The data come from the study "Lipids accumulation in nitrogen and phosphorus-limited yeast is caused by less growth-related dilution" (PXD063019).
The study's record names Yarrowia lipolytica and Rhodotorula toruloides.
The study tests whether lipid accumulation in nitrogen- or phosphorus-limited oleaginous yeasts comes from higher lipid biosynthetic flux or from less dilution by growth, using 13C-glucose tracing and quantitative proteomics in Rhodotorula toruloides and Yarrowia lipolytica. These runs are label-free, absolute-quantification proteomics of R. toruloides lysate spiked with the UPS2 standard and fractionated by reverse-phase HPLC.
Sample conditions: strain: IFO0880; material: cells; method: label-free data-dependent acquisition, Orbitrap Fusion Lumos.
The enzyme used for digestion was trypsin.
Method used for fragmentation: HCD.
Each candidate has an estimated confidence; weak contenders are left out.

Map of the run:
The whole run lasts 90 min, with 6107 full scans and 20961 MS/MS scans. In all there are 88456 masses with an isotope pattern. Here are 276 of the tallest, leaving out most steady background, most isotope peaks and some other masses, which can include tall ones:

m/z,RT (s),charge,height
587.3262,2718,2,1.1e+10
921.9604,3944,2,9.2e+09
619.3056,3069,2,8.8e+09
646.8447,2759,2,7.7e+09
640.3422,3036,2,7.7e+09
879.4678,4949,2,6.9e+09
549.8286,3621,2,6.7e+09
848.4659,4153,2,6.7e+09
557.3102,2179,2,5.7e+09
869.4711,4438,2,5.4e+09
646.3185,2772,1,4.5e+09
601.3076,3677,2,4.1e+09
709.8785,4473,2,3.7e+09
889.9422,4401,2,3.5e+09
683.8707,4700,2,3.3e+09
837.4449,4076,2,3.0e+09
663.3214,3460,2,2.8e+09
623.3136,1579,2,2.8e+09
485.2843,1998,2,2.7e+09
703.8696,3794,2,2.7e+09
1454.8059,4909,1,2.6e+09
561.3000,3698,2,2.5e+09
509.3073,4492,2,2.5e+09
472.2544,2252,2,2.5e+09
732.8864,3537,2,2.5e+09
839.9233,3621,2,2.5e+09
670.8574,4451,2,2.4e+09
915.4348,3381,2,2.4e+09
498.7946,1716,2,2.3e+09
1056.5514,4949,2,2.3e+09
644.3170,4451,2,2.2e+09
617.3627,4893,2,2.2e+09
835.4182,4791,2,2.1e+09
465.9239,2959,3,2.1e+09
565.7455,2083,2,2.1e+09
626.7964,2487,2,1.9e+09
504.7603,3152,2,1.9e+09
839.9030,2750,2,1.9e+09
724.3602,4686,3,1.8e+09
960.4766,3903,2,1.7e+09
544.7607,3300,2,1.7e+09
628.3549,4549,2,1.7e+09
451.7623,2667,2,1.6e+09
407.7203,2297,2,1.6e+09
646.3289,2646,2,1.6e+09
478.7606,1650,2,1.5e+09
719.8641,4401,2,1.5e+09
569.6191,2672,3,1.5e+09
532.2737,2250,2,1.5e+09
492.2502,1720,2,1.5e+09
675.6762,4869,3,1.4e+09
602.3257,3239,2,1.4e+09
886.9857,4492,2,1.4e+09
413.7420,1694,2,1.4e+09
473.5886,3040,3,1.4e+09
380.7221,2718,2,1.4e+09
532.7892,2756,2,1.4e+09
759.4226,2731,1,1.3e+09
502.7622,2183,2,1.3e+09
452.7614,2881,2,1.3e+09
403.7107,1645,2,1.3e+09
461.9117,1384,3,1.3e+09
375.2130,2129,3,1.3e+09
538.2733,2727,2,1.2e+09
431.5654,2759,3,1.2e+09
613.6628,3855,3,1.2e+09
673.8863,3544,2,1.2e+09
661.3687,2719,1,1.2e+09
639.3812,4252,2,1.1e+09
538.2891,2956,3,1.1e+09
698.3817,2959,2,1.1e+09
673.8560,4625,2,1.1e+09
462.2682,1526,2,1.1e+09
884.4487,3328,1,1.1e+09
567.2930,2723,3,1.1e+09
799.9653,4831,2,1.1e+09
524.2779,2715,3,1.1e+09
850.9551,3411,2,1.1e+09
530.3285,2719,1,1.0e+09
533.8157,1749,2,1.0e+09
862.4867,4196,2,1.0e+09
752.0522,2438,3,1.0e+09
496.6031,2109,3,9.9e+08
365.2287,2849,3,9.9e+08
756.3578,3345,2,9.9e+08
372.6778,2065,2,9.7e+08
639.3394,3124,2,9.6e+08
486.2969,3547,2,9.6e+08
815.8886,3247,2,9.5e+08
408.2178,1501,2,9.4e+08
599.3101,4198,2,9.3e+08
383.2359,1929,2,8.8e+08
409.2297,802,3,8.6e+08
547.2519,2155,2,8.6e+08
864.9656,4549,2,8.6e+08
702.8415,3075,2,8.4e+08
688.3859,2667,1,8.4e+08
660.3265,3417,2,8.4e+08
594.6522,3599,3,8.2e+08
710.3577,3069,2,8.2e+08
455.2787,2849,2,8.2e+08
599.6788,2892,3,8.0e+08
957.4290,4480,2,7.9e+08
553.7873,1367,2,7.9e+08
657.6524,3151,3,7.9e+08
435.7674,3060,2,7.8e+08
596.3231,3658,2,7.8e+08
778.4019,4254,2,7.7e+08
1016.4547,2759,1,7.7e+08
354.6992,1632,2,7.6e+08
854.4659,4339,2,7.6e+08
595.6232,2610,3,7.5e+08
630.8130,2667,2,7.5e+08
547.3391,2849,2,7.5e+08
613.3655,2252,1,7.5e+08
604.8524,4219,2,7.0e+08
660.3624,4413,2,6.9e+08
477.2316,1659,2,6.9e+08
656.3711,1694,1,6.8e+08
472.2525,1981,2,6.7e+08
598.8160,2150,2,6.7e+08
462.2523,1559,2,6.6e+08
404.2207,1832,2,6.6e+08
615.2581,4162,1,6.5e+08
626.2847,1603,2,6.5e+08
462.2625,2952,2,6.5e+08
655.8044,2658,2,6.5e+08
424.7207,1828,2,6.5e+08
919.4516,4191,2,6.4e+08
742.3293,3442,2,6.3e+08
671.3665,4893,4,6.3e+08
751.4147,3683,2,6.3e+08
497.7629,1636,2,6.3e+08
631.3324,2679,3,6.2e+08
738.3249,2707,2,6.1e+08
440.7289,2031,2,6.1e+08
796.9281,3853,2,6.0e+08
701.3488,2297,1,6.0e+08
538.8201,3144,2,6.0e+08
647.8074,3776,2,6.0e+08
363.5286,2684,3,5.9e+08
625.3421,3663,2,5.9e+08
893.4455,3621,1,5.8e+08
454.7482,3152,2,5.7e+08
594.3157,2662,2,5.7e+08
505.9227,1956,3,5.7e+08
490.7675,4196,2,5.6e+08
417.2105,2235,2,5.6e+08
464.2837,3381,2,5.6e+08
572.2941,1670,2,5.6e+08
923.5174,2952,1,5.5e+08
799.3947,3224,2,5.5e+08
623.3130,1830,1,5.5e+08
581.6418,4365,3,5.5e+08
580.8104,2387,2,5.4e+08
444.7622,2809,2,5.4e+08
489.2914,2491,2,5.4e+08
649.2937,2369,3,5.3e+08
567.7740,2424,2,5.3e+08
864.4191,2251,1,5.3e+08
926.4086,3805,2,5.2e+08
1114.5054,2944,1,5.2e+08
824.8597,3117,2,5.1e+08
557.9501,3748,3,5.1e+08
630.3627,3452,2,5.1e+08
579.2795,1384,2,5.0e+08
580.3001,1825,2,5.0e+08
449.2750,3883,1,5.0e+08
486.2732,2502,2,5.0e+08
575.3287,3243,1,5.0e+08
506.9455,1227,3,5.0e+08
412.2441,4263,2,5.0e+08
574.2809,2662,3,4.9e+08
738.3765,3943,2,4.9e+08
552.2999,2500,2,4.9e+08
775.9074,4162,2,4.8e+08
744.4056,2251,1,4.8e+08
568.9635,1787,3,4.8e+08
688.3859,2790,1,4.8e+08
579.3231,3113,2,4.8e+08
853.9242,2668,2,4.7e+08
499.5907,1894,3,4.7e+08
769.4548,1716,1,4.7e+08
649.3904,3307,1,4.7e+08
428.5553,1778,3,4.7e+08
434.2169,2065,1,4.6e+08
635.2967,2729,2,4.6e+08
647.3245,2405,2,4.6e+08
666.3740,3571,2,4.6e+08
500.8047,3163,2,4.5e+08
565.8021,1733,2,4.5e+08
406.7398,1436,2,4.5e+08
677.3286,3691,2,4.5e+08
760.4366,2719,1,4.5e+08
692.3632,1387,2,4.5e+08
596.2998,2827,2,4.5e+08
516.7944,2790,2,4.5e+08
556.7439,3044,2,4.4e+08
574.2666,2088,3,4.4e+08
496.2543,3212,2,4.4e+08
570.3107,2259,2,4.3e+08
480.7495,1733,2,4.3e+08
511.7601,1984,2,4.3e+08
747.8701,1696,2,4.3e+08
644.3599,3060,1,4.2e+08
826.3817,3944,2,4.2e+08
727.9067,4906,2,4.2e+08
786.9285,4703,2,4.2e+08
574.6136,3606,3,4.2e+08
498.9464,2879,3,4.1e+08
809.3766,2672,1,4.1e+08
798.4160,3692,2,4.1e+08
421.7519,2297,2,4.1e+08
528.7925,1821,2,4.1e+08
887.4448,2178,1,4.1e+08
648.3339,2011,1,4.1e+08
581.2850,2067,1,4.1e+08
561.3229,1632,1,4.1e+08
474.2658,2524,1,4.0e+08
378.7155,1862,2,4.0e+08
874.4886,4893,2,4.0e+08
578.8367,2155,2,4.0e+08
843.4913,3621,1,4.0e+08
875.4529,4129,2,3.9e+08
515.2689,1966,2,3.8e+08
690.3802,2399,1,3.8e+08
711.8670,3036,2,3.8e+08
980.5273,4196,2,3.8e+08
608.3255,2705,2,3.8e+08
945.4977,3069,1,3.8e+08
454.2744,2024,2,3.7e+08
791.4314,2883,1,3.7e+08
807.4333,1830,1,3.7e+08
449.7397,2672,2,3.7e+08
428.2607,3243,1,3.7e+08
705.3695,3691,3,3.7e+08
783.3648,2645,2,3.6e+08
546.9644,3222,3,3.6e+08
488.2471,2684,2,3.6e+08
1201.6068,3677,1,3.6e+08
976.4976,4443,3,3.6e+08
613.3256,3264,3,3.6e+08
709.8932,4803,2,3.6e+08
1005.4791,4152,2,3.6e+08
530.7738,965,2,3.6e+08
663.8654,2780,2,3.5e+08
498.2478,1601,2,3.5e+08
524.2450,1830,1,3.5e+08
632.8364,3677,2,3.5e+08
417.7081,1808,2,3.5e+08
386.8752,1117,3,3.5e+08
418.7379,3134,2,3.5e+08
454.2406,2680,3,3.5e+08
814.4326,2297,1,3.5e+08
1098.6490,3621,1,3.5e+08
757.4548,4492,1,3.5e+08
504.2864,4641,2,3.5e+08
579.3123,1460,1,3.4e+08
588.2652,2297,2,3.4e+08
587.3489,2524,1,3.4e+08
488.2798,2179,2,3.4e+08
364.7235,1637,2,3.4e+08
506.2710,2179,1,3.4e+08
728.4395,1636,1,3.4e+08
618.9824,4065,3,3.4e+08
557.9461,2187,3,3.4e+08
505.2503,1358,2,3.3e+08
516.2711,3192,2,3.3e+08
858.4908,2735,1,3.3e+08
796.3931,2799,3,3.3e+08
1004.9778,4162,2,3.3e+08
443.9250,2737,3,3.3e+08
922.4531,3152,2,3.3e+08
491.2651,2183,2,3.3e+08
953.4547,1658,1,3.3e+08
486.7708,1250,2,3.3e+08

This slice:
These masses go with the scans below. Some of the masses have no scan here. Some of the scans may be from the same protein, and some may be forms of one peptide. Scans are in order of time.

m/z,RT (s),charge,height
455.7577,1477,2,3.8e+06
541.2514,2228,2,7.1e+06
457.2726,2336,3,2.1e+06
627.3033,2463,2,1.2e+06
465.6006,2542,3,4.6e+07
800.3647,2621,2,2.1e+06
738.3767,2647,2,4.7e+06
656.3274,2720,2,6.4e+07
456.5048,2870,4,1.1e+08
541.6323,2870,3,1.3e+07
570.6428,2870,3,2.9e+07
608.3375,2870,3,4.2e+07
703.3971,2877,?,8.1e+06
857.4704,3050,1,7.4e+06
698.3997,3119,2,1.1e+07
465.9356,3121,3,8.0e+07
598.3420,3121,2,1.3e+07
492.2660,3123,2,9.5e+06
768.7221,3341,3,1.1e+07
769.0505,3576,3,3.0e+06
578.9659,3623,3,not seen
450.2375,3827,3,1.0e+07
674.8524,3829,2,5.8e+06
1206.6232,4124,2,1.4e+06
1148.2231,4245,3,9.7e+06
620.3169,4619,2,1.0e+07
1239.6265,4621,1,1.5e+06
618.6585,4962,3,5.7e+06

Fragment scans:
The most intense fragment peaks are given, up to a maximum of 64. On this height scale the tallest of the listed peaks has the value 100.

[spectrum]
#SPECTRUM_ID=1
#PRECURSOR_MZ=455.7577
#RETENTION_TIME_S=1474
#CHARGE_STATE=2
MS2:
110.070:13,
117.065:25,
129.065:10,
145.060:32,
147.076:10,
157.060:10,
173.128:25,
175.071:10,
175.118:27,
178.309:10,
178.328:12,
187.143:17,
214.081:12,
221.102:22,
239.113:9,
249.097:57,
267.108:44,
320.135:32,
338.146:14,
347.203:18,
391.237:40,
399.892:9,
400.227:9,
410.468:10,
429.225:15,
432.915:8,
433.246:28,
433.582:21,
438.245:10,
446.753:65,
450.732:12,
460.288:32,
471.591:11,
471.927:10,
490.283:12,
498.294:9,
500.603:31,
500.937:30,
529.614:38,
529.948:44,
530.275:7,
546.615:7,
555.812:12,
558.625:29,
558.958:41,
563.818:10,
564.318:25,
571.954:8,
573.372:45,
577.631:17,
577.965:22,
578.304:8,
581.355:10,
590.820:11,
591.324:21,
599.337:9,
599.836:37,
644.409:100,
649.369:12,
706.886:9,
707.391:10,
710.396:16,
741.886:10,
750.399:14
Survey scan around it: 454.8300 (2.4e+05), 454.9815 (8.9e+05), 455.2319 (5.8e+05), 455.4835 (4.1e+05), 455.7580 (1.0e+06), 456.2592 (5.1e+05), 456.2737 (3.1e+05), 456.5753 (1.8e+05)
Peak labels: y(1) (175.118), y(3) (347.203), y(4) (460.288), y(5) (573.372), y(6) (644.409), y(7)++ (391.237), b(2) (267.108), b(3) (338.146), b(5) (564.318), b(2)-H2O (249.097), b(3)-H2O (320.135), a(2) (239.113), precursor-H2O++ (446.753), H immonium (110.070)
Sequence: EHALLATR
ID confidence: 99%
Close rivals: none found

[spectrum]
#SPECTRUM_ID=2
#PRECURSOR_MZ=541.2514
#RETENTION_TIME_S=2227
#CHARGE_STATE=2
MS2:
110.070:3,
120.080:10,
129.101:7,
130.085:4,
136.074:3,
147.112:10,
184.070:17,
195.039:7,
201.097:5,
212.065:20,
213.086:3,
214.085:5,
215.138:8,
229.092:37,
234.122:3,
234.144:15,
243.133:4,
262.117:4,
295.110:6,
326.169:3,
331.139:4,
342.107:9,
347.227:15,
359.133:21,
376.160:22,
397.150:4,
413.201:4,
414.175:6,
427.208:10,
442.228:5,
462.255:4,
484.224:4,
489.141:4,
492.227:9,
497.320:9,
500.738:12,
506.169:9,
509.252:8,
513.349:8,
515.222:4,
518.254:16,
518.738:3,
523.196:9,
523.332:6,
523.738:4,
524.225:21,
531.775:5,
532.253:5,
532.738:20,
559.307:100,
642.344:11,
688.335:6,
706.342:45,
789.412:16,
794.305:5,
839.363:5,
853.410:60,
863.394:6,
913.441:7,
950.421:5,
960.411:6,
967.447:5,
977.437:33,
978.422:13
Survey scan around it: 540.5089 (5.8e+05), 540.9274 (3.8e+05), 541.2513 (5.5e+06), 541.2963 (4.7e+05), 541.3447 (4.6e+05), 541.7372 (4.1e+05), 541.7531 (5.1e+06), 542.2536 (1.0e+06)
Peak labels: y(1) (147.112), y(2) (234.144), y(3) (347.227), y(4) (462.255), y(5) (559.307), y(6) (706.342), y(7) (853.410), y(7)++ (427.208), y(8) (967.447), b(2) (229.092), b(3) (376.160), b(4) (523.196), y(1)-H2O (129.101), y(1)-NH3 (130.085), y(6)-CH4SO (642.344), y(6)-H2O (688.335), y(7)-CH4SO (789.412), y(8)-NH3 (950.421), b(2)-NH3 (212.065), b(3)-NH3 (359.133), b(4)-NH3 (506.169), a(2) (201.097), precursor-CH4SO++ (509.252), precursor-NH3++ (532.738), PD internal (213.086), NF-CO internal (234.122), NF internal (262.117), FM[Oxidation] internal (295.110), PDL internal (326.169), PDLS internal (413.201), F immonium (120.080)
Sequence: NNFM[Oxidation]PDLSK
ID confidence: 99%
Close rivals: none found

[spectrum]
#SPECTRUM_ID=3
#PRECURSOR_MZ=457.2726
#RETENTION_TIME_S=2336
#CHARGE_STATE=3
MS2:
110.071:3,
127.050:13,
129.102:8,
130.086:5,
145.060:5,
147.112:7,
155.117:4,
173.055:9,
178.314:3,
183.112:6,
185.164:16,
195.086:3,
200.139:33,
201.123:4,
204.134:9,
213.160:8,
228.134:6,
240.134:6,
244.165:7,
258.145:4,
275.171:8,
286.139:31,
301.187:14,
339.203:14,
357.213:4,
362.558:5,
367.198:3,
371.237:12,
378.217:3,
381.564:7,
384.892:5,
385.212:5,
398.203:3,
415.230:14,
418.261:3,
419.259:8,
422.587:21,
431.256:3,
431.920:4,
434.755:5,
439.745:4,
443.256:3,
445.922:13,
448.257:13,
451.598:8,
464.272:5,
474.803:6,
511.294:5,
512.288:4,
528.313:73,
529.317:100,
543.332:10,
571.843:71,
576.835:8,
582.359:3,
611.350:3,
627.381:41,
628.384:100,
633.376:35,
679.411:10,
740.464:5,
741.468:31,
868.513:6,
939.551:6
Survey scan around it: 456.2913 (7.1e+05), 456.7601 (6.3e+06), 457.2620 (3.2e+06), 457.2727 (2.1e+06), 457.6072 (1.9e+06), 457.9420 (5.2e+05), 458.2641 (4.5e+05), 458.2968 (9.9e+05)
Peak labels: y(1) (147.112), y(2) (204.134), y(3) (275.171), y(6) (582.359), y(7) (679.411), y(8)++ (418.261), y(9)++ (474.803), y(10)++ (543.332), y(10)+++ (362.558), y(11)++ (571.843), y(11)+++ (381.564), y(12)++ (628.384), y(12)+++ (419.259), b(2) (228.134), b(8)++ (443.256), y(1)-H2O (129.102), y(1)-NH3 (130.086), y(3)-NH3 (258.145), a(2) (200.139), precursor-NH3+++ (451.598), PIAG internal (339.203), GHLR internal (464.272), H immonium (110.071)
Sequence: NLGHLRPPPIAGK
ID confidence: 99%
Close rivals: none found
Another precursor seems to contribute: GDLVLNGPK (2+), giving b(2) (173.055), y(2) (244.165), b(3) (286.139), y(3) (301.187), y(4) (415.230), y(5) (528.313), y(6) (627.381), y(7) (740.464)

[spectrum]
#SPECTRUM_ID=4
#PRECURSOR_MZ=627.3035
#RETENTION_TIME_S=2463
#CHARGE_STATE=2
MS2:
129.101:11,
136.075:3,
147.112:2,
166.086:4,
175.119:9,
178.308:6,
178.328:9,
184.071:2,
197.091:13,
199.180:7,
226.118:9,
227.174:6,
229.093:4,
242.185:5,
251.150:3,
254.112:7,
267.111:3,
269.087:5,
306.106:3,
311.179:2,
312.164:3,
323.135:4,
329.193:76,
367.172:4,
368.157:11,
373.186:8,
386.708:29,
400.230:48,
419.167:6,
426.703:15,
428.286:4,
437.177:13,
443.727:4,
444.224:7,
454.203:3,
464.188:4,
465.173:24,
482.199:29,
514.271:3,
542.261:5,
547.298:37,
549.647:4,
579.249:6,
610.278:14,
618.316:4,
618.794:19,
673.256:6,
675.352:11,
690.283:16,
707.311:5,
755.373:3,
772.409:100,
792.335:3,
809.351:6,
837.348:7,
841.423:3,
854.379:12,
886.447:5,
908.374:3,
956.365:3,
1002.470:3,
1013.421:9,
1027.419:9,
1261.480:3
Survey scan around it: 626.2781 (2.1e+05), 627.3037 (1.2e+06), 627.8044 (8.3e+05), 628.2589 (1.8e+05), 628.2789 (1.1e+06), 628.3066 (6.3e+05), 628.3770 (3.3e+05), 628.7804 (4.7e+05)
Peak labels: nothing assigned
Sequence: none found

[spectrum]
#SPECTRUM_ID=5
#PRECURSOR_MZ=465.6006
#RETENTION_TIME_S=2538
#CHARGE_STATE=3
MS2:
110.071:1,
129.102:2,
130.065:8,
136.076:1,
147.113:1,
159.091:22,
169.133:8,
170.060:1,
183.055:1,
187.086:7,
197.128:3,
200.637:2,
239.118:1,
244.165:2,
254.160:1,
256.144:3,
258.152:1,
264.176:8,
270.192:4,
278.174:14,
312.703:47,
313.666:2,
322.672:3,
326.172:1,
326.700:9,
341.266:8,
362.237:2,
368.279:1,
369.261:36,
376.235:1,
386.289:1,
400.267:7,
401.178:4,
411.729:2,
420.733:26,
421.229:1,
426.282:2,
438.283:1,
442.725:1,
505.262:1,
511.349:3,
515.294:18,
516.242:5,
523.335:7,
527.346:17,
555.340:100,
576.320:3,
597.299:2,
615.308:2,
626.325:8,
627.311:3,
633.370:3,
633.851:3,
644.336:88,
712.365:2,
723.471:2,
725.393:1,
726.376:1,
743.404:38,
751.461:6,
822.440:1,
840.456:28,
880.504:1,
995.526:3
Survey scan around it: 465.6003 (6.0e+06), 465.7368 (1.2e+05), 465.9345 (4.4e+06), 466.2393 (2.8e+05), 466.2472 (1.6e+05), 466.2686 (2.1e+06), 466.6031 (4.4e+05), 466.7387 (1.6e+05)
Peak labels: y(1) (147.113), y(2) (244.165), y(3) (400.267), y(3)++ (200.637), y(4) (515.294), y(4)++ (258.152), y(5) (644.336), y(5)++ (322.672), y(6) (743.404), y(7) (840.456), y(7)++ (420.733), b(2) (270.192), b(3) (369.261), b(4) (555.340), b(4)++ (278.174), b(5)++ (326.700), b(6) (751.461), b(6)++ (376.235), b(7) (880.504), b(8) (995.526), b(9)++ (576.320), y(1)-H2O (129.102), y(5)-H2O (626.325), y(5)-NH3 (627.311), y(5)-H2O++ (313.666), y(6)-H2O (725.393), y(6)-NH3 (726.376), y(7)-H2O (822.440), y(7)-H2O++ (411.729), y(8)-NH3++ (505.262), a(3) (341.266), a(4) (527.346), a(6) (723.471), PV-CO internal (169.133), PV internal (197.128), RP internal (254.160), PVE internal (326.172), EDR internal (401.178), PVEDR internal (597.299), W immonium (159.091)
Sequence: RLVWPVEDRPK
ID confidence: 99%
Close rivals: none found

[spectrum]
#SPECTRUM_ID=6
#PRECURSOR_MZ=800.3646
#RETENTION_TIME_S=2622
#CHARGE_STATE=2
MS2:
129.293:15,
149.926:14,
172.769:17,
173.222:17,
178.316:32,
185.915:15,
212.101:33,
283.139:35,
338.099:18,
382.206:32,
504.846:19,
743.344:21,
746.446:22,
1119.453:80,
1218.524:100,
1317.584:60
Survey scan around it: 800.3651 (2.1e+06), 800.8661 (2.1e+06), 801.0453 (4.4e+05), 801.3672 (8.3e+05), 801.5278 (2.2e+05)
Peak labels: y(8) (1119.453), y(9) (1218.524), y(10) (1317.584), y(12)++ (743.344), b(2) (212.101), b(3) (283.139), b(4) (382.206)
Sequence: NPAVVC[Nethylmaleimide]EQQEAMR
ID confidence: 90%
Close rivals: none found

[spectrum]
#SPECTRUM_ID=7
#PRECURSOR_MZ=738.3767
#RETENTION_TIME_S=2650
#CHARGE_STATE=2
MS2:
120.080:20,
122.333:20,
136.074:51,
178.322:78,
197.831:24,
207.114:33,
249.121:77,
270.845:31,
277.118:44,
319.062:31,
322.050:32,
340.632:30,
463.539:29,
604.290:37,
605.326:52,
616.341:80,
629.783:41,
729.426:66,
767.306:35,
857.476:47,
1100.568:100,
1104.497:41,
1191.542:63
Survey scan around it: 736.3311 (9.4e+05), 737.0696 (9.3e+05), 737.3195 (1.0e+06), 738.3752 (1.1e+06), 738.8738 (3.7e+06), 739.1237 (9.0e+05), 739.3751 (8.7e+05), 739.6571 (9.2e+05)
Peak labels: y(6) (616.341), y(7) (729.426), y(8) (857.476), y(10) (1100.568), b(2) (277.118), a(2) (249.121), F immonium (120.080)
Sequence: EFVDQQIAQQAAK
ID confidence: 90%
Close rivals: none found

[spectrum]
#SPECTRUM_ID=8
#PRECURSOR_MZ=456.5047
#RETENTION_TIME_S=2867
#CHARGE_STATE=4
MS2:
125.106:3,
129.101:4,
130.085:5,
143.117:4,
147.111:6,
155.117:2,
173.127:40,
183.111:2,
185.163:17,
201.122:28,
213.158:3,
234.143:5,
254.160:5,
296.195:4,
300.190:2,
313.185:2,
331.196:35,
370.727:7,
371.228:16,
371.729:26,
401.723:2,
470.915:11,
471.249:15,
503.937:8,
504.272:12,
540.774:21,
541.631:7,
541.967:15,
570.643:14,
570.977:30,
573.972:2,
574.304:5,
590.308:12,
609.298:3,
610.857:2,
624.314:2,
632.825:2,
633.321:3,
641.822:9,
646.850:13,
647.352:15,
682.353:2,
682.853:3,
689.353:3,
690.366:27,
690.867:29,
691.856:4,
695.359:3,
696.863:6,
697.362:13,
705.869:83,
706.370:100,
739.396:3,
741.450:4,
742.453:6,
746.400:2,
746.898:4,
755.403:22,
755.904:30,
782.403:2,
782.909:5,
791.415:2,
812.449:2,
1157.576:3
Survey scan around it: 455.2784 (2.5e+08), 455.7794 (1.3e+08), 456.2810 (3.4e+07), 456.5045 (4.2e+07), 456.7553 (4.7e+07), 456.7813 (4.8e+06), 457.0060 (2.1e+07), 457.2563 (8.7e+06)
Peak labels: y(1) (147.111), y(2) (234.143), y(3) (331.196), y(6) (689.353), y(7)++ (401.723), y(10) (1157.576), y(12)++ (705.869), y(12)+++ (470.915), y(13)++ (755.403), y(13)+++ (503.937), y(14)+++ (541.631), y(15)+++ (570.643), b(2) (201.122), y(1)-H2O (129.101), y(1)-NH3 (130.085), y(3)-H2O (313.185), y(12)-H2O++ (696.863), y(12)-NH3++ (697.362), y(13)-H2O++ (746.400), b(2)-H2O (183.111), b(3)-H2O (296.195), a(2) (173.127), SLV internal (300.190), PRPEE internal (609.298), y(12)+++ isotope (471.249), y(13)+++ isotope (504.272), y(12)++ isotope (706.370), y(13)-H2O++ isotope (746.898), y(13)++ isotope (755.904)
Sequence: LSLVPRPEEISRDPSK
ID confidence: 99%
Close rivals: none found

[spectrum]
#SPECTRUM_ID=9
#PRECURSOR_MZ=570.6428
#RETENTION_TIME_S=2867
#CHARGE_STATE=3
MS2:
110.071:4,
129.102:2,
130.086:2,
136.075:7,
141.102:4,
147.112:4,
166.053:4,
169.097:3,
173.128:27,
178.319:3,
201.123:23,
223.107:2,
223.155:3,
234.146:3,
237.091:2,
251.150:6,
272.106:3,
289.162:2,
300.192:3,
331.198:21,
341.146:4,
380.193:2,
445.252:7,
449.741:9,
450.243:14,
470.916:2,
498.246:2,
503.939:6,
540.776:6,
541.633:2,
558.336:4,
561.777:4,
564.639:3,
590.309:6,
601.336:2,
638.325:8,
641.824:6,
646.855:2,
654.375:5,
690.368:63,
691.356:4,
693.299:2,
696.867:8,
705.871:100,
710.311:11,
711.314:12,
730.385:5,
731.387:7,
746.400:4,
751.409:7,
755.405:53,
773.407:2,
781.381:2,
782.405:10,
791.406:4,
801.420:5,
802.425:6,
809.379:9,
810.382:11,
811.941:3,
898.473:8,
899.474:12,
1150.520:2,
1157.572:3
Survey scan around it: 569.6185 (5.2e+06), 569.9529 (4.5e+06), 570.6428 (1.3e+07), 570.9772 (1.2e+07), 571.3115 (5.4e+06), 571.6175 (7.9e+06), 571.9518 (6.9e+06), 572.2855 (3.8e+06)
Compared with scan 8, this peptide measures about 113.08 Da lighter. The two peak together, so the shorter may have broken off the longer in the ion source. The peaks in common include that scan's y(2), y(3), y(10), y(12)++, y(12)+++, y(13)++, y(13)+++ and y(14)+++.
Peak labels: y(1) (147.112), y(2) (234.146), y(3) (331.198), y(10) (1157.572), y(12)++ (705.871), y(12)+++ (470.916), y(13)++ (755.405), y(13)+++ (503.939), y(14)++ (811.941), y(14)+++ (541.633), b(2) (201.123), b(3) (300.192), b(12)++ (690.368), b(14)++ (782.405), y(1)-H2O (129.102), y(1)-NH3 (130.086), y(12)-H2O++ (696.867), y(13)-H2O++ (746.400), b(13)-NH3++ (730.385), b(14)-H2O++ (773.407), a(2) (173.128), precursor-H2O+++ (564.639)
Sequence: SLVPRPEEISRDPSK
ID confidence: 99%
Close rivals: none found

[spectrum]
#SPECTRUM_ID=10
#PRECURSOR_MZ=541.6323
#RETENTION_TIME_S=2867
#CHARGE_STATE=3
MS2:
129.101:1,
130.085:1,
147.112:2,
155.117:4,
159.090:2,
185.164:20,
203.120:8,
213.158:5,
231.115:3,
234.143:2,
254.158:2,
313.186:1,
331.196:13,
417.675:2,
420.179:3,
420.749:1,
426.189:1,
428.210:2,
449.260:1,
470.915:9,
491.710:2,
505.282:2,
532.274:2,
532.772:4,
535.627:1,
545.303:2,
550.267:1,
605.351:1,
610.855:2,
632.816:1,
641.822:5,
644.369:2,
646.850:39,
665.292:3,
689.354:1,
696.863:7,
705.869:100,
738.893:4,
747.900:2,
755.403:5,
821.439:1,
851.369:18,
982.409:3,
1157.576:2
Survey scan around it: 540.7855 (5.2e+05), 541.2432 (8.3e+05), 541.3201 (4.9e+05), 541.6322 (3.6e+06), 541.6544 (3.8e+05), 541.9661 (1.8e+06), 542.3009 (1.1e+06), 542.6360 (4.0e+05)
Relative to scan 9, the neutral mass is about 87.03 Da lighter. The two peak together, so the shorter may have broken off the longer in the ion source. Shared peaks include scan 9's y(1), y(2), y(3), y(10), y(12)++, y(12)+++ and y(13)++. Shifted by that mass, divided by the ion's charge: that scan's b(3) to 213.158 (b(2) here), b(12)++ to 646.850 (b(11)++ here), b(14)++ to 738.893 (b(13)++ here).
Peak labels: y(1) (147.112), y(2) (234.143), y(3) (331.196), y(6) (689.354), y(10) (1157.576), y(12)++ (705.869), y(12)+++ (470.915), y(13)++ (755.403), b(2) (213.158), b(7) (821.439), b(11)++ (646.850), b(13)++ (738.893), y(1)-H2O (129.101), y(1)-NH3 (130.085), y(3)-H2O (313.186), y(4)-H2O (428.210), y(12)-H2O++ (696.863), a(2) (185.164), precursor-H2O+++ (535.627), PR internal (254.158)
Sequence: LVPRPEEISRDPSK
ID confidence: 99%
Close rivals: none found

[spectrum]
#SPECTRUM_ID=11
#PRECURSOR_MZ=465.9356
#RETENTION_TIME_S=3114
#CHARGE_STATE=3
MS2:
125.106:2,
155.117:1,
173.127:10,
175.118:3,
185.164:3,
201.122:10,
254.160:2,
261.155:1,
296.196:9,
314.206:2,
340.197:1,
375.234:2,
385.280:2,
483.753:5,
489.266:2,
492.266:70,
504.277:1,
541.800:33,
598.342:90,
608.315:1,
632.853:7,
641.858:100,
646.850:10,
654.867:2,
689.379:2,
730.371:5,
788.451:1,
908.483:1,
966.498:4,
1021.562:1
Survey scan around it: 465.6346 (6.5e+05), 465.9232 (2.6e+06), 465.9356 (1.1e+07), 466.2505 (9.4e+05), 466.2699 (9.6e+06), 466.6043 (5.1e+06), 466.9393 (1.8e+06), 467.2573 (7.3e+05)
Compared with scan 8, the neutral mass is about 427.20 Da lighter. Shared peaks include scan 8's b(2). Shifted by that mass, divided by the ion's charge: scan 8's y(10) to 730.371 (y(6) here), y(12)++ to 492.266 (y(8)++ here), y(13)++ to 541.800 (y(9)++ here).
Peak labels: y(1) (175.118), y(3) (375.234), y(4) (504.277), y(6) (730.371), y(8)++ (492.266), y(9)++ (541.800), y(10)++ (598.342), y(11)++ (641.858), b(2) (201.122), b(3) (314.206), b(9) (1021.562), y(8)-NH3 (966.498), y(8)-NH3++ (483.753), y(11)-H2O++ (632.853), b(3)-H2O (296.196), a(2) (173.127), PR internal (254.160)
Sequence: LSLVPRPEEISR
ID confidence: 99%
Close rivals: none found

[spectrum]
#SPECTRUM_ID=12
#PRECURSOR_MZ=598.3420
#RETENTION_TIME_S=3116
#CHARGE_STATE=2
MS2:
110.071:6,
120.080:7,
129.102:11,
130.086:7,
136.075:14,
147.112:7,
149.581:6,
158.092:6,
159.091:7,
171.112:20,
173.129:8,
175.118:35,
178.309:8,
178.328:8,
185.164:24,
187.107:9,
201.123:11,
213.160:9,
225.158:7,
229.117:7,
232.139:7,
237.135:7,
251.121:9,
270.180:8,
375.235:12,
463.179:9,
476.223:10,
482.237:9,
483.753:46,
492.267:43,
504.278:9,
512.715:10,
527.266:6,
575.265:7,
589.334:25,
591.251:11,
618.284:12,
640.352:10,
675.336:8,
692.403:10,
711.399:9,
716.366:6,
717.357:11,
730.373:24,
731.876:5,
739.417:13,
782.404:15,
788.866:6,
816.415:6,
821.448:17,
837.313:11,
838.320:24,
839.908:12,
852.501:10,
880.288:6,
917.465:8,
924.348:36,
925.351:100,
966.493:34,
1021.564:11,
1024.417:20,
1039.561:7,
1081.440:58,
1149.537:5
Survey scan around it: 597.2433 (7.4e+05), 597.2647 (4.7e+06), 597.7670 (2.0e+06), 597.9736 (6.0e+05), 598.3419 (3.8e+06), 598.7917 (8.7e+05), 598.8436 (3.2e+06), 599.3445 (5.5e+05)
Compared with scan 11, this peptide measures about 200.12 Da lighter. The two peak together, so the shorter may have broken off the longer in the ion source. The peaks in common include scan 11's y(1), y(3), y(4), y(6) and y(8)++. Shifted by that mass: that scan's b(9) to 821.448 (b(7) here).
Peak labels: y(1) (175.118), y(3) (375.235), y(4) (504.278), y(6) (730.373), y(8)++ (492.267), b(2) (213.160), b(6) (692.403), b(7) (821.448), b(9) (1021.564), y(1)-NH3 (158.092), y(8)-NH3 (966.493), y(8)-NH3++ (483.753), a(2) (185.164), precursor-H2O++ (589.334)
Sequence: LVPRPEEISR
ID confidence: 98%
Close rivals: none found

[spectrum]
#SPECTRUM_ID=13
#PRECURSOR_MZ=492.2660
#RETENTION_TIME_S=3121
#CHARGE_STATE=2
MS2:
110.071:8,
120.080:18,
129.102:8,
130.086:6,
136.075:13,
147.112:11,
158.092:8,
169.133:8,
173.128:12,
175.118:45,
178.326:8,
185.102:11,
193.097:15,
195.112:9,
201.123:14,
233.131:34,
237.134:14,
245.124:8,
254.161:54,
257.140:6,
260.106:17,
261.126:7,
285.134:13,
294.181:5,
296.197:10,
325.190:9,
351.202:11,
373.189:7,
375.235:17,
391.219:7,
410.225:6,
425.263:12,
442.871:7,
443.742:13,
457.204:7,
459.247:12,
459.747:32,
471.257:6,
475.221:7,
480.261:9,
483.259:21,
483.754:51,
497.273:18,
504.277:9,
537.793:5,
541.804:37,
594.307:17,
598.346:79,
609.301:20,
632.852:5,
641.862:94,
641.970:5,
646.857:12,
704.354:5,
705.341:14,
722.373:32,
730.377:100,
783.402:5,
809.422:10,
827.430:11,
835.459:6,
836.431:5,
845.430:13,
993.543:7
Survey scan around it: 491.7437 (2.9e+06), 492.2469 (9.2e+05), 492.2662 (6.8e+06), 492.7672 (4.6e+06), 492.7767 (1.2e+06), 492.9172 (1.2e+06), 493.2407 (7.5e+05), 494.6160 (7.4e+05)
Relative to scan 12, this peptide measures about 212.15 Da lighter. Shared peaks include that scan's y(1), y(3), y(4) and y(6). Shifted by that mass: scan 12's b(6) to 480.261 (b(4) here), b(7) to 609.301 (b(5) here), b(9) to 809.422 (b(7) here).
Peak labels: y(1) (175.118), y(3) (375.235), y(4) (504.277), y(6) (730.377), y(7)++ (443.742), b(2) (254.161), b(4) (480.261), b(5) (609.301), b(6) (722.373), b(7) (809.422), y(1)-NH3 (158.092), y(2)-NH3 (245.124), b(2)-NH3 (237.134), precursor-H2O++ (483.259), precursor-NH3++ (483.754)
Sequence: PRPEEISR
ID confidence: 98%
Close rivals: none found

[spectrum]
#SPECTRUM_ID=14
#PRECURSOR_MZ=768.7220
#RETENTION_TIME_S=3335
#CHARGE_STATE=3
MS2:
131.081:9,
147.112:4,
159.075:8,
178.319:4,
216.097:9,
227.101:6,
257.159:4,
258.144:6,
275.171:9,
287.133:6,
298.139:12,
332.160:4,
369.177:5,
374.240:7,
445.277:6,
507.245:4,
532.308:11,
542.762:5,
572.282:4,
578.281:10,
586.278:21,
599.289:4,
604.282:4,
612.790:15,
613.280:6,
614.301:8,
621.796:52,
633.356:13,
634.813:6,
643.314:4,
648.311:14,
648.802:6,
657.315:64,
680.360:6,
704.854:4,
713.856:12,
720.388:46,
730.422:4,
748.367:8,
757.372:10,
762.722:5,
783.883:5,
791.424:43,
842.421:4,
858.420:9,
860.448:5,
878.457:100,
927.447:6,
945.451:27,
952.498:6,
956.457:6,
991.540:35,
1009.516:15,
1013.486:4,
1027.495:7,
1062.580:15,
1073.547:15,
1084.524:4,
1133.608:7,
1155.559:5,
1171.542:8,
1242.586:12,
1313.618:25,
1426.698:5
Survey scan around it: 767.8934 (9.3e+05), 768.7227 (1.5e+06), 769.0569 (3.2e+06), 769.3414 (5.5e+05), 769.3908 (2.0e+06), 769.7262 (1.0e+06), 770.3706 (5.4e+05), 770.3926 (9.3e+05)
Peak labels: y(1) (147.112), y(2) (275.171), y(3) (374.240), y(4) (445.277), y(5) (532.308), y(6) (633.356), y(7) (720.388), y(8) (791.424), y(9) (878.457), y(10) (991.540), y(11) (1062.580), y(12) (1133.608), y(14)++ (680.360), y(19)++ (952.498), y(20)++ (1009.516), y(22)++ (1073.547), b(2) (159.075), b(3) (216.097), b(4) (287.133), b(7) (614.301), b(9) (858.420), b(10) (945.451), b(12) (1171.542), b(12)++ (586.278), b(13) (1242.586), b(13)++ (621.796), b(14) (1313.618), b(14)++ (657.315), b(15) (1426.698), b(15)++ (713.856), b(16)++ (757.372), y(2)-H2O (257.159), y(2)-NH3 (258.144), y(9)-H2O (860.448), b(10)-H2O (927.447), b(13)-H2O++ (612.790), b(13)-NH3++ (613.280), b(14)-H2O++ (648.311), b(14)-NH3++ (648.802), b(15)-H2O++ (704.854), b(16)-H2O++ (748.367), b(17)-H2O++ (783.883), a(2) (131.081), precursor-H2O+++ (762.722), PE internal (227.101), PEA internal (298.139), PFS internal (332.160), PEAA internal (369.177)
Sequence: SAGANGRPFSPEAALSASTSAVQK
ID confidence: 99%
Close rivals: none found

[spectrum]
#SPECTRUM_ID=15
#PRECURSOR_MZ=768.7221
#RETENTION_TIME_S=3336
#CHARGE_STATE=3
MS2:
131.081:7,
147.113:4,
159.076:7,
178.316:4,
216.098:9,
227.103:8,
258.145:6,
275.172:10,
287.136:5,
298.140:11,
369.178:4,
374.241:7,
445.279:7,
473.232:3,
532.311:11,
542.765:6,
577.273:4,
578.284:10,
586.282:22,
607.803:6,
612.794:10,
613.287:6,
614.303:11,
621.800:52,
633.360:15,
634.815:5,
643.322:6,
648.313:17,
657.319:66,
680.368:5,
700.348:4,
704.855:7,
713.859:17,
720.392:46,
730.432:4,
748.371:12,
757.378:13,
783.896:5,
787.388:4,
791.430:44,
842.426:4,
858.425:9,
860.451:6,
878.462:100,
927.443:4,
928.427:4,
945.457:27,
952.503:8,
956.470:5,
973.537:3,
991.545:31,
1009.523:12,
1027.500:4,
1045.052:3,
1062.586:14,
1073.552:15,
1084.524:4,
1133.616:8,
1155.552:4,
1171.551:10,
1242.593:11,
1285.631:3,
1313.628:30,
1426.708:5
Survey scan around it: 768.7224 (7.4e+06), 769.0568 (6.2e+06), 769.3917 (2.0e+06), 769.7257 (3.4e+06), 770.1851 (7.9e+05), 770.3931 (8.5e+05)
Same precursor as scan 14 and at about the same time. Recurring here: scan 14's y(9), y(10), y(11), y(12), y(14)++, y(19)++, y(20)++ and y(22)++.
Peak labels: y(1) (147.113), y(2) (275.172), y(3) (374.241), y(4) (445.279), y(5) (532.311), y(6) (633.360), y(7) (720.392), y(8) (791.430), y(9) (878.462), y(10) (991.545), y(11) (1062.586), y(12) (1133.616), y(14)++ (680.368), y(19)++ (952.503), y(20)++ (1009.523), y(22)++ (1073.552), b(2) (159.076), b(3) (216.098), b(4) (287.136), b(7) (614.303), b(9) (858.425), b(10) (945.457), b(10)++ (473.232), b(12) (1171.551), b(12)++ (586.282), b(13) (1242.593), b(13)++ (621.800), b(14) (1313.628), b(14)++ (657.319), b(15) (1426.708), b(15)++ (713.859), b(16)++ (757.378), y(2)-NH3 (258.145), y(9)-H2O (860.451), y(10)-H2O (973.537), b(10)-H2O (927.443), b(10)-NH3 (928.427), b(12)-H2O++ (577.273), b(13)-H2O++ (612.794), b(13)-NH3++ (613.287), b(14)-H2O++ (648.313), b(15)-H2O++ (704.855), b(16)-H2O++ (748.371), b(17)-H2O++ (783.896), a(2) (131.081), a(14) (1285.631), PE internal (227.103), PEA internal (298.140), PEAA internal (369.178)
Sequence: SAGANGRPFSPEAALSASTSAVQK
ID confidence: 99%
Close rivals: none found

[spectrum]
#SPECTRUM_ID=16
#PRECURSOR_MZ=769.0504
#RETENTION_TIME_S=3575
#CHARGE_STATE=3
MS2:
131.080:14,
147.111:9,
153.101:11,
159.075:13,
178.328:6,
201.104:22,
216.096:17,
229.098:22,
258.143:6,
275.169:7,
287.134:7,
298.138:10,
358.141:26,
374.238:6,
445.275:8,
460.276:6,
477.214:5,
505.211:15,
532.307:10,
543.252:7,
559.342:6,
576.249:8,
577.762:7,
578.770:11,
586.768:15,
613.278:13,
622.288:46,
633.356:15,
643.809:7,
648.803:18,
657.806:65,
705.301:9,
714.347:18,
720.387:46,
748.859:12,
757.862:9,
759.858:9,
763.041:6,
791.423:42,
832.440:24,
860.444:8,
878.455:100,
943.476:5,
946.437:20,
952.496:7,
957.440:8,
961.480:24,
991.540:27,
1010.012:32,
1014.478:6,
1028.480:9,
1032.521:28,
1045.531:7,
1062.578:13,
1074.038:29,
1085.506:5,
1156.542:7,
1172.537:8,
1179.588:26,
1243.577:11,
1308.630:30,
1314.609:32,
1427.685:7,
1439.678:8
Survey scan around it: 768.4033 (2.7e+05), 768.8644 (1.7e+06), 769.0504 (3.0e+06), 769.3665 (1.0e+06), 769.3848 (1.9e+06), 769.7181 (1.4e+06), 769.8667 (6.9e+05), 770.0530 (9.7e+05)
Compared with scan 15, the neutral mass is about 0.98 Da heavier. Shared peaks include scan 15's y(5), y(6), y(7), y(8), y(9), y(10), y(11) and y(19)++. Shifted by that mass, divided by the ion's charge: that scan's b(10) to 946.437, b(12) to 1172.537, b(12)++ to 586.768, b(13) to 1243.577, b(13)++ to 622.288.
Peak labels: y(1) (147.111), y(2) (275.169), y(3) (374.238), y(4) (445.275), y(5) (532.307), y(6) (633.356), y(7) (720.387), y(8) (791.423), y(9) (878.455), y(10) (991.540), y(11) (1062.578), y(19)++ (952.496), y(20)++ (1010.012), y(21)++ (1045.531), y(22)++ (1074.038), b(2) (159.075), b(3) (216.096), b(4) (287.134), b(10) (946.437), b(12) (1172.537), b(12)++ (586.768), b(13) (1243.577), b(13)++ (622.288), b(14) (1314.609), b(14)++ (657.806), b(15) (1427.685), b(15)++ (714.347), b(16)++ (757.862), y(2)-NH3 (258.143), y(9)-H2O (860.444), b(12)-H2O++ (577.762), b(13)-H2O++ (613.278), b(14)-H2O++ (648.803), b(16)-H2O++ (748.859), a(2) (131.080), precursor-H2O+++ (763.041), PEA internal (298.138)
Sequence: SAGAN[Deamidated]GRPFSPEAALSASTSAVQK
ID confidence: 98%
Close rivals: none found

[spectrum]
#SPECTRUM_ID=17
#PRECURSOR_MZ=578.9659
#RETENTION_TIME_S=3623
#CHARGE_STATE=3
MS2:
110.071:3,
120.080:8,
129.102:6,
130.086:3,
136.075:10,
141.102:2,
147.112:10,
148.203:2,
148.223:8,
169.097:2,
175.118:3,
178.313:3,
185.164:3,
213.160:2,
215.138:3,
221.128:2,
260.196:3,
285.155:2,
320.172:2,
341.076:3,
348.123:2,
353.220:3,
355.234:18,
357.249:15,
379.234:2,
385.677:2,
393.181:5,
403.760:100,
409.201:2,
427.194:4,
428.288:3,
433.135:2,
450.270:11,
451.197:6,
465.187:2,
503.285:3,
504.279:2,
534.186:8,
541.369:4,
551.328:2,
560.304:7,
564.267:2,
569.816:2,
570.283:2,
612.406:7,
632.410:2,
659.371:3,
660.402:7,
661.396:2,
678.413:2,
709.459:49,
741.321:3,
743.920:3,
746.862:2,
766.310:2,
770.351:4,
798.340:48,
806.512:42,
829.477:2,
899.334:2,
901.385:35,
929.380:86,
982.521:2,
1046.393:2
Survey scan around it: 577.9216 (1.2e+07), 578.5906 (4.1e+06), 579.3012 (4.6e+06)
Peak labels: y(1) (147.112), y(2) (260.196), y(3) (357.249), y(4) (428.288), y(5) (541.369), y(6) (612.406), y(7) (709.459), y(7)++ (355.234), y(8) (806.512), y(8)++ (403.760), b(2) (320.172), b(5) (741.321), b(6) (798.340), b(7) (929.380), y(1)-H2O (129.102), y(1)-NH3 (130.086), a(6) (770.351), a(7) (901.385), PA-CO internal (141.102), PA internal (169.097), PALA internal (353.220), PPAL internal (379.234), PPALA internal (450.270), Y immonium (136.075)
Sequence: YREEYGMPPALAPLK
ID confidence: 99%
Close rivals: none found

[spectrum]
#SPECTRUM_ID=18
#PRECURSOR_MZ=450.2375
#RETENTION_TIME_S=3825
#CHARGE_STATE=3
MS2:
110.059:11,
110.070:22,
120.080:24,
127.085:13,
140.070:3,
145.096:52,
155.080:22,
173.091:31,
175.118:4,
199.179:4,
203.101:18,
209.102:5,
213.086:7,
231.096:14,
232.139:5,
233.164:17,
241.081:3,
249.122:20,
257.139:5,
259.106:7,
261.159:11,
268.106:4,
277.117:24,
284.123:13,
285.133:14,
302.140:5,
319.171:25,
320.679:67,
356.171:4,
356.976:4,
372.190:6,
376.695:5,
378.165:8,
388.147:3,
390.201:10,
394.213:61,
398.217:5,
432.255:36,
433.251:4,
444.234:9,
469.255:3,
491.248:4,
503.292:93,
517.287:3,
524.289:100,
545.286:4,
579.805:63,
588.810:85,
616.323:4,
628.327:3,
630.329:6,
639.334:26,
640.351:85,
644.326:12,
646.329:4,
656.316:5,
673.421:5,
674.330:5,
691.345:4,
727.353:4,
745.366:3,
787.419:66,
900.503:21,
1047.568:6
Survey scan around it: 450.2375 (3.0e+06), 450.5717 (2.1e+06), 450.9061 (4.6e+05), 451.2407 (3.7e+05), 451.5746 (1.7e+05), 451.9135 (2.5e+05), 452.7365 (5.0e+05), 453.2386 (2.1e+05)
Peak labels: y(1) (175.118), y(2) (232.139), y(3) (319.171), y(4) (432.255), y(5) (503.292), y(6) (640.351), y(6)++ (320.679), y(7) (787.419), y(7)++ (394.213), y(8) (900.503), y(9) (1047.568), y(9)++ (524.289), y(10)++ (588.810), y(11)++ (639.334), b(2) (173.091), y(10)-H2O++ (579.805), y(11)-H2O++ (630.329), b(2)-H2O (155.080), b(3)-H2O (284.123), b(6)-H2O (691.345), a(2) (145.096), precursor-H2O+++ (444.234), TE-CO internal (203.101), HA internal (209.102), TE-H2O internal (213.086), TE internal (231.096), FL-CO internal (233.164), EF-CO internal (249.122), FH-CO internal (257.139), EF-H2O internal (259.106), FL internal (261.159), EF internal (277.117), FH internal (285.133), FHA internal (356.171), EFL-H2O internal (372.190), TEF internal (378.165), EFL internal (390.201), LFH internal (398.217), LFHA internal (469.255), TEFL internal (491.248), FLFH internal (545.286), H immonium (110.070), F immonium (120.080)
Sequence: ATEFLFHAISGR
ID confidence: 99%
Close rivals: none found

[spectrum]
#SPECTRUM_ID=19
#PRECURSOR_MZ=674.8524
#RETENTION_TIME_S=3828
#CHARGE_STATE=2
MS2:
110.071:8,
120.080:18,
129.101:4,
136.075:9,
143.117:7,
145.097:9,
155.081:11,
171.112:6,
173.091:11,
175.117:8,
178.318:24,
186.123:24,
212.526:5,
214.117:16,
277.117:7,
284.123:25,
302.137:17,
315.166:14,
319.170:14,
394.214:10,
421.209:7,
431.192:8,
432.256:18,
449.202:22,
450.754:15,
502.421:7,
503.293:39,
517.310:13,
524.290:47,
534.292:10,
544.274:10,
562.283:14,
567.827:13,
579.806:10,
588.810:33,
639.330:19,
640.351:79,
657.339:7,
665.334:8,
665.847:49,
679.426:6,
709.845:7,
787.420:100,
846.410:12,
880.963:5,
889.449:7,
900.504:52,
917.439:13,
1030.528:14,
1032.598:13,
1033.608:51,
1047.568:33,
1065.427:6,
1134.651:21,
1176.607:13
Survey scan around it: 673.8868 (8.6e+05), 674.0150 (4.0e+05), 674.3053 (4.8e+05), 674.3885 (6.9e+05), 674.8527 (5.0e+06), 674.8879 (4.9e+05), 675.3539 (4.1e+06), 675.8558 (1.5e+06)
The same neutral mass as scan 18, in a different charge state and at about the same time. Shared peaks include scan 18's y(6), y(7), y(7)++, y(8), y(9), y(9)++, y(10)++ and y(11)++.
Peak labels: y(1) (175.117), y(3) (319.170), y(4) (432.256), y(5) (503.293), y(6) (640.351), y(7) (787.420), y(7)++ (394.214), y(8) (900.504), y(8)++ (450.754), y(9) (1047.568), y(9)++ (524.290), y(10) (1176.607), y(10)++ (588.810), y(11)++ (639.330), b(2) (173.091), b(3) (302.137), b(4) (449.202), b(5) (562.283), b(7) (846.410), b(8) (917.439), b(9) (1030.528), y(10)-H2O++ (579.806), b(2)-H2O (155.081), b(3)-H2O (284.123), b(4)-H2O (431.192), b(5)-H2O (544.274), a(2) (145.097), a(4) (421.209), a(5) (534.292), a(8) (889.449), precursor-H2O++ (665.847), EF internal (277.117), H immonium (110.071), F immonium (120.080)
Sequence: ATEFLFHAISGR
ID confidence: 99%
Close rivals: none found

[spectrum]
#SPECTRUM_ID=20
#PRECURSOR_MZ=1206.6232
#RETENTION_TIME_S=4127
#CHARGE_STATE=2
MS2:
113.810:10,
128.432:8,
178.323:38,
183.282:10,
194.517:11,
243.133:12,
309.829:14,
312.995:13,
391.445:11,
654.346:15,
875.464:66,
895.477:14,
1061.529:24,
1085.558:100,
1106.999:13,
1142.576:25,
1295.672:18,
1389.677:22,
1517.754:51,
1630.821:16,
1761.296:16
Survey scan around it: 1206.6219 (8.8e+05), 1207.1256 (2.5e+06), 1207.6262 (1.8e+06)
Peak labels: y(8) (875.464), y(10) (1061.529), y(13) (1389.677), y(15) (1517.754), y(16) (1630.821), y(23)++ (1085.558), b(2) (243.133), b(7) (654.346), b(10) (895.477)
Sequence: IEPGSAVGAIGAQSIGEPGTQMTLK
ID confidence: 90%
Close rivals: none found

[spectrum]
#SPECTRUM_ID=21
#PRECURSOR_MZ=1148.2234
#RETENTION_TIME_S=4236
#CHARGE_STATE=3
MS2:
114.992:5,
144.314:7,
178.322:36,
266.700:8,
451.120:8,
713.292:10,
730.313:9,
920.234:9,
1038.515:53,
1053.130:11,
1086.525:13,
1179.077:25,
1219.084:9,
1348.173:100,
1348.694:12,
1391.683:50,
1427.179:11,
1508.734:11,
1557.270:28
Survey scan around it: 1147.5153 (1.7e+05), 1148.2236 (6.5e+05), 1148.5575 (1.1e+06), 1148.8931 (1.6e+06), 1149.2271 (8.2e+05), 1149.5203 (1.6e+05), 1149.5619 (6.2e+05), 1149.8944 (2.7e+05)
Peak labels: y(23)++ (1179.077), y(26)++ (1348.173), y(27)++ (1391.683), y(29)++ (1508.734), y(30)++ (1557.270), b(11) (1086.525), b(8)-H2O (730.313)
Sequence: ANGSPYASPQLGQSGTFGANAVQLQHDLAEQTGK
ID confidence: 60%
Close rivals: another sequence or form, 40%

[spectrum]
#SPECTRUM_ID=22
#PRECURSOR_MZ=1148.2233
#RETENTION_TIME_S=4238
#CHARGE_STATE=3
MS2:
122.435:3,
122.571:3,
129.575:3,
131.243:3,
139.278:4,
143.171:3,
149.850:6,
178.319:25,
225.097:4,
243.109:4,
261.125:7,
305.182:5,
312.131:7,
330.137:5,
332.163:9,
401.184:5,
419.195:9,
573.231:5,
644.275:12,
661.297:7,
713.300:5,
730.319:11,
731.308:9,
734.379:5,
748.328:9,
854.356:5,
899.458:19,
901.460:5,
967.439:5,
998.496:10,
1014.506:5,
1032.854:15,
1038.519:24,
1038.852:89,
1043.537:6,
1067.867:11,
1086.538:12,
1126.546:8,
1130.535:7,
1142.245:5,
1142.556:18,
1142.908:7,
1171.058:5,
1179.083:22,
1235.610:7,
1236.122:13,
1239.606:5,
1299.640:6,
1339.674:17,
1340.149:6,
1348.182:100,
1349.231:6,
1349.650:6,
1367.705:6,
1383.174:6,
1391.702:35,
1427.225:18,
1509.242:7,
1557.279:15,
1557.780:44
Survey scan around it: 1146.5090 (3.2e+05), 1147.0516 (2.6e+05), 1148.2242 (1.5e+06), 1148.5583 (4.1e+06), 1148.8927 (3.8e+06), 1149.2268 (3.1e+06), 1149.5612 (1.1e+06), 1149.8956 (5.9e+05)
Peak labels: y(3) (305.182), y(9) (998.496), y(10) (1126.546), y(12) (1367.705), y(19)++ (1014.506), y(23)++ (1179.083), y(24)++ (1235.610), y(25)++ (1299.640), y(26)++ (1348.182), y(27)++ (1391.702), y(28)++ (1427.225), y(30)++ (1557.279), b(3) (243.109), b(4) (330.137), b(7) (661.297), b(8) (748.328), b(11) (1086.538), y(26)-NH3++ (1339.674), y(27)-NH3++ (1383.174), b(3)-H2O (225.097), b(4)-H2O (312.131), b(6)-NH3 (573.231), b(7)-NH3 (644.275), b(8)-H2O (730.319), b(8)-NH3 (731.308), b(27)-H2O++ (1340.149), precursor-H2O+++ (1142.245), precursor-NH3+++ (1142.556), PY internal (261.125), PYA internal (332.163), SPYA internal (419.195), y(24)++ isotope (1236.122), y(30)++ isotope (1557.780)
Sequence: ANGSPYASPQLGQSGTFGANAVQLQHDLAEQTGK
ID confidence: 90%
Close rivals: none found

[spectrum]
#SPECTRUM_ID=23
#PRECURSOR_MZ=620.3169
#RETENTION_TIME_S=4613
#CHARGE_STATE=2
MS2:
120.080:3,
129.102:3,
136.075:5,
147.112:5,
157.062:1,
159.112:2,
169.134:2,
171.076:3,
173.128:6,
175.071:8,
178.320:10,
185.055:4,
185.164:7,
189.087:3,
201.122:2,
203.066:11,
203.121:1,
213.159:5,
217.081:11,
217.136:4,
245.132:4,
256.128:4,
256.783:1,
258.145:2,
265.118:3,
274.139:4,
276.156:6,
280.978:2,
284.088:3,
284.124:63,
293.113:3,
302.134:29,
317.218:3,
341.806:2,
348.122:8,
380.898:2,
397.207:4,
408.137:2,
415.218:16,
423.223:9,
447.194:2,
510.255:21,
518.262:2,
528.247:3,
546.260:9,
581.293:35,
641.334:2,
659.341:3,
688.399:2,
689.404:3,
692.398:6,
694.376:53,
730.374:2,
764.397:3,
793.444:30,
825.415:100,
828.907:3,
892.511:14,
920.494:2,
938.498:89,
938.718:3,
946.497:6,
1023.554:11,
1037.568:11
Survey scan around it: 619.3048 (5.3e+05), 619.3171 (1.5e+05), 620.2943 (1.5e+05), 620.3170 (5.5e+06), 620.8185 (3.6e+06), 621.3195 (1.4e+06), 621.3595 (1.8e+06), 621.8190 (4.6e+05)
Peak labels: y(1) (147.112), y(2) (276.156), y(3) (423.223), y(4) (510.255), y(5) (581.293), y(6) (694.376), y(7) (825.415), y(8) (938.498), y(9) (1037.568), b(2) (203.066), b(3) (302.134), b(4) (415.218), b(5) (546.260), b(6) (659.341), b(7) (730.374), y(1)-H2O (129.102), y(2)-H2O (258.145), y(8)-H2O (920.494), b(2)-H2O (185.055), b(3)-H2O (284.124), b(4)-H2O (397.207), b(5)-H2O (528.247), b(6)-H2O (641.334), a(2) (175.071), a(3) (274.139), a(5) (518.262), VL-CO internal (185.164), VL internal (213.159), LM-CO internal (217.136), LM internal (245.132), F immonium (120.080)
Sequence: DSVLMLASFEK
ID confidence: 99%
Close rivals: none found

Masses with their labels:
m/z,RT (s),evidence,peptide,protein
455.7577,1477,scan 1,EHALLATR,BY PROTMAP: gi|342320215|gb|EGU12157.1| Proteophosphoglycan 5 [Rhodotorula glutinis ATCC 204091] (A0A0K3CMY0)
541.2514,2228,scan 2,NNFM[Oxidation]PDLSK,DNA-directed RNA polymerase subunit (A0A0K3CE40)
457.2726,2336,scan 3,NLGHLRPPPIAGK,DNA-directed RNA polymerase subunit (A0A0K3CE40)
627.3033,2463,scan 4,not assigned,-
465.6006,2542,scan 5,RLVWPVEDRPK,DNA-directed RNA polymerase subunit (A0A0K3CE40)
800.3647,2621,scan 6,NPAVVC[Nethylmaleimide]EQQEAMR,DNA-directed RNA polymerase subunit (A0A0K3CE40)
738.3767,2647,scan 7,EFVDQQIAQQAAK,DNA-directed RNA polymerase subunit (A0A0K3CE40)
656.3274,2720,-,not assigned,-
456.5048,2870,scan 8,LSLVPRPEEISRDPSK,DNA-directed RNA polymerase subunit (A0A0K3CE40)
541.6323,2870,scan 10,LVPRPEEISRDPSK,DNA-directed RNA polymerase subunit (A0A0K3CE40)
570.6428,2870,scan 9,SLVPRPEEISRDPSK,DNA-directed RNA polymerase subunit (A0A0K3CE40)
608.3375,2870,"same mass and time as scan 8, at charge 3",LSLVPRPEEISRDPSK,DNA-directed RNA polymerase subunit (A0A0K3CE40)
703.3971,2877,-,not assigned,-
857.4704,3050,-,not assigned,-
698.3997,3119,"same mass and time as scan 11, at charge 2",LSLVPRPEEISR,DNA-directed RNA polymerase subunit (A0A0K3CE40)
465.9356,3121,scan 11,LSLVPRPEEISR,DNA-directed RNA polymerase subunit (A0A0K3CE40)
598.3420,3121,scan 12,LVPRPEEISR,DNA-directed RNA polymerase subunit (A0A0K3CE40)
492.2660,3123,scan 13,PRPEEISR,DNA-directed RNA polymerase subunit (A0A0K3CE40)
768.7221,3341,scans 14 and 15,SAGANGRPFSPEAALSASTSAVQK,BY PROTMAP: gi|342320215|gb|EGU12157.1| Proteophosphoglycan 5 [Rhodotorula glutinis ATCC 204091] (A0A0K3CMY0)
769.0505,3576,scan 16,SAGAN[Deamidated]GRPFSPEAALSASTSAVQK,BY PROTMAP: gi|342320215|gb|EGU12157.1| Proteophosphoglycan 5 [Rhodotorula glutinis ATCC 204091] (A0A0K3CMY0)
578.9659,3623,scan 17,YREEYGMPPALAPLK,DNA-directed RNA polymerase subunit (A0A0K3CE40)
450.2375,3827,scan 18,ATEFLFHAISGR,DNA-directed RNA polymerase subunit (A0A0K3CE40)
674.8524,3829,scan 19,ATEFLFHAISGR,DNA-directed RNA polymerase subunit (A0A0K3CE40)
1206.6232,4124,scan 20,IEPGSAVGAIGAQSIGEPGTQMTLK,DNA-directed RNA polymerase subunit (A0A0K3CE40)
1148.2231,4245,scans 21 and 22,ANGSPYASPQLGQSGTFGANAVQLQHDLAEQTGK,BY PROTMAP: gi|342320215|gb|EGU12157.1| Proteophosphoglycan 5 [Rhodotorula glutinis ATCC 204091] (A0A0K3CMY0)
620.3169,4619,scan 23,DSVLMLASFEK,DNA-directed RNA polymerase subunit (A0A0K3CE40)
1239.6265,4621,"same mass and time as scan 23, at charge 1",DSVLMLASFEK,DNA-directed RNA polymerase subunit (A0A0K3CE40)
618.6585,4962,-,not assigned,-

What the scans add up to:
- Scans 1, 14, 15, 16 and 22: 3 peptides of BY PROTMAP: gi|342320215|gb|EGU12157.1| Proteophosphoglycan 5 [Rhodotorula glutinis ATCC 204091] (FGENESH: predicted gene_11.172, A0A0K3CMY0). These scans cover residues 166-189, 222-229 and 380-413 of its 1021 residues. Scan 21 may belong here too.
- Scans 2, 3, 5, 6, 7, 8, 9, 10, 11, 12, 13, 17, 18, 19, 20 and 23: 15 peptides of DNA-directed RNA polymerase subunit (FGENESH: predicted gene_5.196, A0A0K3CE40). These scans cover residues 14-26, 182-192, 198-235, 1201-1212, 1349-1376, 1420-1444 and 1726-1736 of its 1804 residues.